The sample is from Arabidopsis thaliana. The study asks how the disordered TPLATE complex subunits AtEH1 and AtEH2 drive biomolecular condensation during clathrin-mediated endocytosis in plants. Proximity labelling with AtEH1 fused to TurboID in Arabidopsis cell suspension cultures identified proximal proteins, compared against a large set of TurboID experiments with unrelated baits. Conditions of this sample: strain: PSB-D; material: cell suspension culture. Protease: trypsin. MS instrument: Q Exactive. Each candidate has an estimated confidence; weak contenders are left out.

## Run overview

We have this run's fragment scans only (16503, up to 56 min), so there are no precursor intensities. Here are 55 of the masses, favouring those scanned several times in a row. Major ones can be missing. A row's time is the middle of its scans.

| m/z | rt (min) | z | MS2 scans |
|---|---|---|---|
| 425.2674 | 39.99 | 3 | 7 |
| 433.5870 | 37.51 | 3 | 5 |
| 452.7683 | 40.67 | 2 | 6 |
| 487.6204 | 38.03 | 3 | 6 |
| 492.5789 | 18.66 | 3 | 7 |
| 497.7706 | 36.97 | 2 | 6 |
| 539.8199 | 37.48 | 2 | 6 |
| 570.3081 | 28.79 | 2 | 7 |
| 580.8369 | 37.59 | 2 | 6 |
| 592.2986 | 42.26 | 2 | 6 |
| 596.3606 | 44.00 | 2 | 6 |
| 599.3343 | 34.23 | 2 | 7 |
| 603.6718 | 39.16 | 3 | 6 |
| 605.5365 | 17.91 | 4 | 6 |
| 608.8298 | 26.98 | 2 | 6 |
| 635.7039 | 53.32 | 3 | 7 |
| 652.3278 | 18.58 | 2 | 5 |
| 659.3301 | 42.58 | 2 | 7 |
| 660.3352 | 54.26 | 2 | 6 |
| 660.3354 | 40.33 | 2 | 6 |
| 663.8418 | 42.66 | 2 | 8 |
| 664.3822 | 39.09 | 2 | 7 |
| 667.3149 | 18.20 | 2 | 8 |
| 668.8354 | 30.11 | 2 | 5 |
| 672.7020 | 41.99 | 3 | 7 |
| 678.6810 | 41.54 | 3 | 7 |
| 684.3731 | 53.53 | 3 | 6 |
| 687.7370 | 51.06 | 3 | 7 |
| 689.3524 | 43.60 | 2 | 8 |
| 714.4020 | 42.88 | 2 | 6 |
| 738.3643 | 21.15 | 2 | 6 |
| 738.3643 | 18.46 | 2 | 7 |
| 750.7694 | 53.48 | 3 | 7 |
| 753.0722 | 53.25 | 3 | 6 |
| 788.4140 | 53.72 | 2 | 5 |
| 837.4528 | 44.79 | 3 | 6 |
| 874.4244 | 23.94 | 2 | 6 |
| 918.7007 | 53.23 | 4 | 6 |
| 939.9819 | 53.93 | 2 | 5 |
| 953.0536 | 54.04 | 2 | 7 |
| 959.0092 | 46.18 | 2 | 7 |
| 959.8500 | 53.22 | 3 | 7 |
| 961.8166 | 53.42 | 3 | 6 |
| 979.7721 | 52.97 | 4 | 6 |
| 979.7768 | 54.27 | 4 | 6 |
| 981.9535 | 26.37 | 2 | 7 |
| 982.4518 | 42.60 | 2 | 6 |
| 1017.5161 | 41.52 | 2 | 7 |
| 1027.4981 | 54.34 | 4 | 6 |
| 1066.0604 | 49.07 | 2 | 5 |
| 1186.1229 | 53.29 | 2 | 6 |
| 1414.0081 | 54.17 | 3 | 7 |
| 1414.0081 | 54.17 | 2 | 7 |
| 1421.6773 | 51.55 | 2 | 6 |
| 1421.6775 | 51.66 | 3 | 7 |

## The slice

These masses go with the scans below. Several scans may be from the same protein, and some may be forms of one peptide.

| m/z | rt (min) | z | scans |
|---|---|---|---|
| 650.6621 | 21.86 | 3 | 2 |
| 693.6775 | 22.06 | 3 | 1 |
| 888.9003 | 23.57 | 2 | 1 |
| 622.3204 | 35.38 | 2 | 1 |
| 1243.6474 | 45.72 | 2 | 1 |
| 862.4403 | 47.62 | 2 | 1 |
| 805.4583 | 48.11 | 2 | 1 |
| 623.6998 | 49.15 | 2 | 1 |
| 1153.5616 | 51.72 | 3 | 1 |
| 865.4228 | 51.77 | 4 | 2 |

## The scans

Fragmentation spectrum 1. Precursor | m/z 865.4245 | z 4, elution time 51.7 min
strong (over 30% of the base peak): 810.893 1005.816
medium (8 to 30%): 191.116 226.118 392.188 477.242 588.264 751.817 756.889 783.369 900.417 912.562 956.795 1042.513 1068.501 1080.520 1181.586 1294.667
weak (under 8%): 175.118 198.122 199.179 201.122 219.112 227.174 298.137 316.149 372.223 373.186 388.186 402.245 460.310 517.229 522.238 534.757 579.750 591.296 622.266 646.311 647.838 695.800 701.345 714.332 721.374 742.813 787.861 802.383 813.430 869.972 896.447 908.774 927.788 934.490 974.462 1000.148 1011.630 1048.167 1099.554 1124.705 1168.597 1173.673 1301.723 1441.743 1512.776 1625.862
Best match: FAPQFSGFNQHDSQELLAFLLDGLHEDLNR (very strong)
Source protein: Ubiquitin carboxyl-terminal hydrolase 8 (UBP8, Q9C585)
Fragment matches:
175.118,y(1)
191.116,a(2)
198.122,internal PQ-CO
199.179,internal LL-CO
219.112,b(2)
226.118,internal PQ
227.174,internal LL
373.186,internal PQF
392.188,y(6)(2+)
402.245,y(3)
477.242,y(8)(2+)
534.757,y(9)(2+)
591.296,b(5)
646.311,y(5)
647.838,y(11)(2+)
721.374,y(12)(2+)
756.889,y(13)(2+)
783.369,y(6)
810.893,y(28)(4+)
813.430,y(14)(2+)
869.972,y(15)(2+)
896.447,y(7)
908.774,y(23)(3+)
927.788,y(24)(3+)
934.490,y(16)(2+)
956.795,y(25)(3+)
1005.816,y(26)(3+)
1068.501,y(9)
1099.554,y(19)(2+)
1181.586,y(10)
1294.667,y(11)
1441.743,y(12)
1512.776,y(13)
1625.862,y(14)

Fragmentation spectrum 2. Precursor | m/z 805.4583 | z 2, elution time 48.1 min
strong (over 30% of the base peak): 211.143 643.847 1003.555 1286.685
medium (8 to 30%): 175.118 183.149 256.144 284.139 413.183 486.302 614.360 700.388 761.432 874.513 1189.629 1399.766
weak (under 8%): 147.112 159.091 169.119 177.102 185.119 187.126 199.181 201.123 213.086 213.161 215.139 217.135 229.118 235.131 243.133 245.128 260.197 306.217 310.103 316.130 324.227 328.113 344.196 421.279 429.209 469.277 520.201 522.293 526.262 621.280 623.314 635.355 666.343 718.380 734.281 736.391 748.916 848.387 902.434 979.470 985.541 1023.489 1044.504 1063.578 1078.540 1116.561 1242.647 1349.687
Best match: IPLPWELFQPTLR (very strong)
Source protein: Hyccin (At5g64090, A0A178UFA2)
Fragment matches:
159.091,imm(W)
175.118,y(1)
183.149,a(2)
211.143,b(2)
215.139,internal TL
243.133,internal EL
256.144,internal PW-CO
284.139,internal PW
306.217,b(3)-H2O
316.130,internal WE
324.227,b(3)
413.183,internal PWE
421.279,b(4)
429.209,internal WEL
469.277,y(4)-NH3
486.302,y(4)
526.262,internal LPWE
614.360,y(5)
623.314,internal PLPWE
643.847,y(10)(2+)
700.388,y(11)(2+)
748.916,y(12)(2+)
761.432,y(6)
874.513,y(7)
985.541,y(8)-H2O
1003.555,y(8)
1189.629,y(9)
1286.685,y(10)
1399.766,y(11)

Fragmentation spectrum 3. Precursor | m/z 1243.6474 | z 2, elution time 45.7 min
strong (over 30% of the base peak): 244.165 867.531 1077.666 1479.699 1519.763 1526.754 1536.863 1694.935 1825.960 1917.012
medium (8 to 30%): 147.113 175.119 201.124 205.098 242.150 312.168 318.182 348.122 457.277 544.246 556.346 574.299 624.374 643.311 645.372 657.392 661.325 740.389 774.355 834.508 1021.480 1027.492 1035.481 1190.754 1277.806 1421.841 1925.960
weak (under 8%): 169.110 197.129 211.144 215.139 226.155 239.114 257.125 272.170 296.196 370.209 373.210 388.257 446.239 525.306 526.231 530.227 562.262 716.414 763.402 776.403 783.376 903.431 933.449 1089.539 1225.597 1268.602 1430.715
Best match: TMDLTVMSADGSSLPIPLTVNVPK (very strong)
Source protein: Ubiquitin carboxyl-terminal hydrolase 8 (UBP8, Q9C585)
Fragment matches:
147.113,y(1)
197.129,internal VP
201.124,internal TV
205.098,a(2)
211.144,internal LP
215.139,internal LT
226.155,y(2)-H2O
244.165,y(2)
348.122,b(3)
457.277,y(4)
525.306,internal PLTVN
544.246,b(5)-H2O
556.346,y(5)
562.262,b(5)
624.374,internal PLTVNV
643.311,b(6)-H2O
657.392,y(6)
661.325,b(6)
774.355,b(7)-H2O
867.531,y(8)
1077.666,y(10)
1190.754,y(11)
1421.841,y(14)
1536.863,y(15)
1694.935,y(17)
1825.960,y(18)

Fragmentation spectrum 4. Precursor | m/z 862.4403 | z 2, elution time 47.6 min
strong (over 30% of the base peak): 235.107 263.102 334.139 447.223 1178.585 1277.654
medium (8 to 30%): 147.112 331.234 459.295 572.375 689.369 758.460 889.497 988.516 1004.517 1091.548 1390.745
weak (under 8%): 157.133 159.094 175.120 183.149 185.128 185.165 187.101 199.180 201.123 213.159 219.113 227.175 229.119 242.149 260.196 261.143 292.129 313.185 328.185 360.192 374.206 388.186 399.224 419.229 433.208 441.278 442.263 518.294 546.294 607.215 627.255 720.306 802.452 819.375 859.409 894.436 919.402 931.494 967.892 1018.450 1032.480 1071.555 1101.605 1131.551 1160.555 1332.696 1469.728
Best match: DFALVSSDMWLQALK (very strong)
Source protein: Ubiquitin carboxyl-terminal hydrolase 8 (UBP8, Q9C585)
Fragment matches:
147.112,y(1)
157.133,internal AL-CO
159.094,imm(W)
185.128,internal AL
185.165,internal LV-CO
213.159,internal LV
219.113,internal FA
235.107,a(2)
242.149,internal LQ
260.196,y(2)
263.102,b(2)
313.185,internal LQA
331.234,y(3)
334.139,b(3)
419.229,a(4)
441.278,y(4)-H2O
442.263,y(4)-NH3
447.223,b(4)
459.295,y(4)
518.294,a(5)
546.294,b(5)
572.375,y(5)
758.460,y(6)
889.497,y(7)
1004.517,y(8)
1091.548,y(9)
1178.585,y(10)
1277.654,y(11)
1390.745,y(12)

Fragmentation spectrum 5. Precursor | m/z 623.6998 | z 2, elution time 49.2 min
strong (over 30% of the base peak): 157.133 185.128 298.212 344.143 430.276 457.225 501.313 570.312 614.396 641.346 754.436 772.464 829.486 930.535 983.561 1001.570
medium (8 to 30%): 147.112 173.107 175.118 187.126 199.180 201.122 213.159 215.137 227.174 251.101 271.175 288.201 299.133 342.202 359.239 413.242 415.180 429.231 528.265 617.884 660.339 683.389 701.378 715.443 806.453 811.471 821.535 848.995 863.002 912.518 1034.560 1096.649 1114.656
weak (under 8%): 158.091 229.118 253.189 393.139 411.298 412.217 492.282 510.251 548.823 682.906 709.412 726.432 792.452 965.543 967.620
Best match: no confident match

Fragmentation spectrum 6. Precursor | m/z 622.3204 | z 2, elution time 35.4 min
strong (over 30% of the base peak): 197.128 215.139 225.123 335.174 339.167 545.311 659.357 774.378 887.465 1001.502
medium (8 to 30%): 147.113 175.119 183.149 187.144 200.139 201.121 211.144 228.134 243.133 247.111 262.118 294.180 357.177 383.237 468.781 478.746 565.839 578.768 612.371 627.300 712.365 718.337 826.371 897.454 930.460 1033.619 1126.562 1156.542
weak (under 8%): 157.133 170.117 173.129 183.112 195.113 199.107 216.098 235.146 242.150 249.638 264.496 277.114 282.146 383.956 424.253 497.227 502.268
Best match: EINLDNPLGMK (very strong)
Source protein: Ubiquitin carboxyl-terminal hydrolase 8 (UBP8, Q9C585)
Fragment matches:
147.113,y(1)
183.149,internal PL-CO
200.139,internal IN-CO
211.144,internal PL
215.139,a(2)
225.123,b(2)-H2O
228.134,internal IN
243.133,b(2)
335.174,y(3)
339.167,b(3)-H2O
357.177,b(3)
545.311,y(5)
659.357,y(6)
774.378,y(7)
887.465,y(8)
1001.502,y(9)

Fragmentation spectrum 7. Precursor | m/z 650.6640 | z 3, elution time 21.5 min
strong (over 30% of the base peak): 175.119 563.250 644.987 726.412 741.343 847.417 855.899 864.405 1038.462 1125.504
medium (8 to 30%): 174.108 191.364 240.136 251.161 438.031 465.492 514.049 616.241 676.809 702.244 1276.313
Best match: KQLVEAGVSSSSETEKDR (strong)
Source protein: Elongation factor-like 1 (At3g22980, A0A654F9U8)
Fragment matches:
175.119,y(1)
240.136,b(2)-NH3
563.250,y(10)(2+)
644.987,precursor-NH3(3+)
676.809,y(13)(2+)
726.412,b(7)
741.343,y(14)(2+)
847.417,y(16)(2+)
864.405,y(7)
1038.462,y(9)
1125.504,y(10)

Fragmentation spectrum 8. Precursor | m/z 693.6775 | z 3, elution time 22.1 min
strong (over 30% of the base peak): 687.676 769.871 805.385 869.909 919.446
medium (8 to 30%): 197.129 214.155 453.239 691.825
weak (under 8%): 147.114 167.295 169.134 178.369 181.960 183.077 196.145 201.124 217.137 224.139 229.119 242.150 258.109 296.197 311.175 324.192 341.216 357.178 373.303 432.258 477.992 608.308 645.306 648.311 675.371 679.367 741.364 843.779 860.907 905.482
Best match: QLVEAGVSSSSETEKDREK (very strong)
Source protein: Elongation factor-like 1 (At3g22980, A0A654F9U8)
Fragment matches:
147.114,y(1)
201.124,internal VE-CO
214.155,a(2)
224.139,b(2)-H2O
229.119,internal VE
242.150,b(2)
258.109,internal EAG
324.192,b(3)-NH3
341.216,b(3)
357.178,internal VEAG
432.258,y(3)
453.239,y(7)(2+)
648.311,y(11)(2+)
687.676,precursor-H2O(3+)
691.825,y(12)(2+)
741.364,y(13)(2+)
769.871,y(14)(2+)
805.385,y(15)(2+)
860.907,y(16)-H2O(2+)
869.909,y(16)(2+)
905.482,y(7)
919.446,y(17)(2+)

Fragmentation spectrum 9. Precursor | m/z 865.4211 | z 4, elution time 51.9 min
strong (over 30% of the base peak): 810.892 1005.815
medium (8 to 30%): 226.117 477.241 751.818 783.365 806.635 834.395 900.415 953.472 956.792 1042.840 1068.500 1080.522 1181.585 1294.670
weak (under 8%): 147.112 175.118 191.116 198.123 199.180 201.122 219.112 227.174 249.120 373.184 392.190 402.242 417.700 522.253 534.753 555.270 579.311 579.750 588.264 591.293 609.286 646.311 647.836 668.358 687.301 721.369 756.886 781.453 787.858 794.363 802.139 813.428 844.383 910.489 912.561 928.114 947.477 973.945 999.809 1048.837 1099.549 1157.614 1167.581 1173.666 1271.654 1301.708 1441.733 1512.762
The same precursor as scan 1 and at about the same time. Shared peaks include that scan's y(12)(2+), y(13), y(13)(2+), y(14)(2+), y(19)(2+), y(25)(3+), y(26)(3+) and y(28)(4+).
Best match: FAPQFSGFNQHDSQELLAFLLDGLHEDLNR (very strong)
Source protein: Ubiquitin carboxyl-terminal hydrolase 8 (UBP8, Q9C585)
Fragment matches:
175.118,y(1)
191.116,a(2)
219.112,b(2)
373.184,internal PQF
392.190,y(6)(2+)
402.242,y(3)
477.241,y(8)(2+)
534.753,y(9)(2+)
591.293,b(5)
646.311,y(5)
647.836,y(11)(2+)
721.369,y(12)(2+)
756.886,y(13)(2+)
783.365,y(6)
810.892,y(28)(4+)
813.428,y(14)(2+)
953.472,y(8)
956.792,y(25)(3+)
973.945,b(17)(2+)
1005.815,y(26)(3+)
1068.500,y(9)
1099.549,y(19)(2+)
1181.585,y(10)
1294.670,y(11)
1441.733,y(12)
1512.762,y(13)

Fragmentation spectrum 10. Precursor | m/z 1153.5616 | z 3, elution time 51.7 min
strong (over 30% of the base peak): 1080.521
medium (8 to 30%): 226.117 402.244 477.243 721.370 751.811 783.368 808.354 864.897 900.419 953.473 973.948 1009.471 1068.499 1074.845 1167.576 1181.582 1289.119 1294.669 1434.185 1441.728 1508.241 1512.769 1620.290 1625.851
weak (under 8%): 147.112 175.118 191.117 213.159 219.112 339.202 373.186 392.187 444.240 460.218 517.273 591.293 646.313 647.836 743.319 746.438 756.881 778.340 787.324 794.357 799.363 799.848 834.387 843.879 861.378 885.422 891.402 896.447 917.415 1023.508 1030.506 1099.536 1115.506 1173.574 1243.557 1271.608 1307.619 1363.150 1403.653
The same neutral mass as scan 1, in a different charge state and at about the same time. Recurring here: that scan's y(11), y(11)(2+), y(12), y(12)(2+), y(13), y(13)(2+), y(14) and y(19)(2+).
Best match: FAPQFSGFNQHDSQELLAFLLDGLHEDLNR (very strong)
Source protein: Ubiquitin carboxyl-terminal hydrolase 8 (UBP8, Q9C585)
Fragment matches:
175.118,y(1)
191.117,a(2)
219.112,b(2)
226.117,internal PQ
373.186,internal PQF
392.187,y(6)(2+)
402.244,y(3)
460.218,internal PQFS
477.243,y(8)(2+)
517.273,y(4)
591.293,b(5)
646.313,y(5)
647.836,y(11)(2+)
721.370,y(12)(2+)
756.881,y(13)(2+)
783.368,y(6)
896.447,y(7)
917.415,b(16)(2+)
953.473,y(8)
973.948,b(17)(2+)
1009.471,b(18)(2+)
1068.499,y(9)
1099.536,y(19)(2+)
1181.582,y(10)
1243.557,b(11)-H2O
1289.119,y(22)(2+)
1294.669,y(11)
1441.728,y(12)
1508.241,y(26)(2+)
1512.769,y(13)
1625.851,y(14)

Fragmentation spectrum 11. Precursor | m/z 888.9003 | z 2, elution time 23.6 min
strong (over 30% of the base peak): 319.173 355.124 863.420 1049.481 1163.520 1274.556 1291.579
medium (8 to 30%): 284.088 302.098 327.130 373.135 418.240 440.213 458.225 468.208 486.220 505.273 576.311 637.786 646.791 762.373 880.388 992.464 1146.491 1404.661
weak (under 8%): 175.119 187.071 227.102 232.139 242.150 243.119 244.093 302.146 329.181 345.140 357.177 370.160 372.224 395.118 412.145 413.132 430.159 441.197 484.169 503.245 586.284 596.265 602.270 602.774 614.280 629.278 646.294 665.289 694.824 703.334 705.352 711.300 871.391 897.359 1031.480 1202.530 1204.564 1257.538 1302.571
Best match: EGDALQNGETGEASVSGR (very strong)
Source protein: Ubiquitin carboxyl-terminal hydrolase 8 (UBP8, Q9C585)
Fragment matches:
175.119,y(1)
187.071,b(2)
232.139,y(2)
242.150,internal LQ
244.093,internal GDA
284.088,b(3)-H2O
302.098,b(3)
302.146,y(3)-NH3
319.173,y(3)
345.140,a(4)
355.124,b(4)-H2O
357.177,internal GDAL
373.135,b(4)
418.240,y(4)
458.225,a(5)
468.208,b(5)-H2O
486.220,b(5)
505.273,y(5)
576.311,y(6)
586.284,a(6)
596.265,b(6)-H2O
614.280,b(6)
637.786,y(13)-NH3(2+)
646.294,y(13)(2+)
705.352,y(7)
711.300,b(7)-NH3
762.373,y(8)
863.420,y(9)
880.388,precursor-NH3(2+)
897.359,b(9)-NH3
992.464,y(10)
1031.480,y(11)-H2O
1049.481,y(11)
1146.491,y(12)-NH3
1163.520,y(12)
1274.556,y(13)-NH3
1291.579,y(13)
1404.661,y(14)

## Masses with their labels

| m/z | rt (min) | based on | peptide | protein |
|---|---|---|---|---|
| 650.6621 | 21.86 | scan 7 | KQLVEAGVSSSSETEKDR | Elongation factor-like 1 (A0A654F9U8) |
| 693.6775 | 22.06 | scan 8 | QLVEAGVSSSSETEKDREK | Elongation factor-like 1 (A0A654F9U8) |
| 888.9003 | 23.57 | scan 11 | EGDALQNGETGEASVSGR | UBP8 |
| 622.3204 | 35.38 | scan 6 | EINLDNPLGMK | UBP8 |
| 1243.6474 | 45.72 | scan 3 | TMDLTVMSADGSSLPIPLTVNVPK | UBP8 |
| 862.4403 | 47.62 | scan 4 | DFALVSSDMWLQALK | UBP8 |
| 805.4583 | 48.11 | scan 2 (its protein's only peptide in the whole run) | IPLPWELFQPTLR | Hyccin (A0A178UFA2) (rests on one peptide) |
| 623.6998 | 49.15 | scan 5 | unlabelled | - |
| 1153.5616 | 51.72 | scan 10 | FAPQFSGFNQHDSQELLAFLLDGLHEDLNR | UBP8 |
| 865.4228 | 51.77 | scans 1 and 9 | FAPQFSGFNQHDSQELLAFLLDGLHEDLNR | UBP8 |

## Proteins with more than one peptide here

- Scans 1, 3, 4, 6, 9, 10 and 11: 5 peptides of Ubiquitin carboxyl-terminal hydrolase 8 (UBP8, Q9C585). These scans cover residues 83-115, 314-324, 358-387 and 464-487 of its 871 residues.
- Scans 7 and 8: 2 peptides of Elongation factor-like 1 (At3g22980, A0A654F9U8). These scans cover residues 706-725 of its 1015 residues.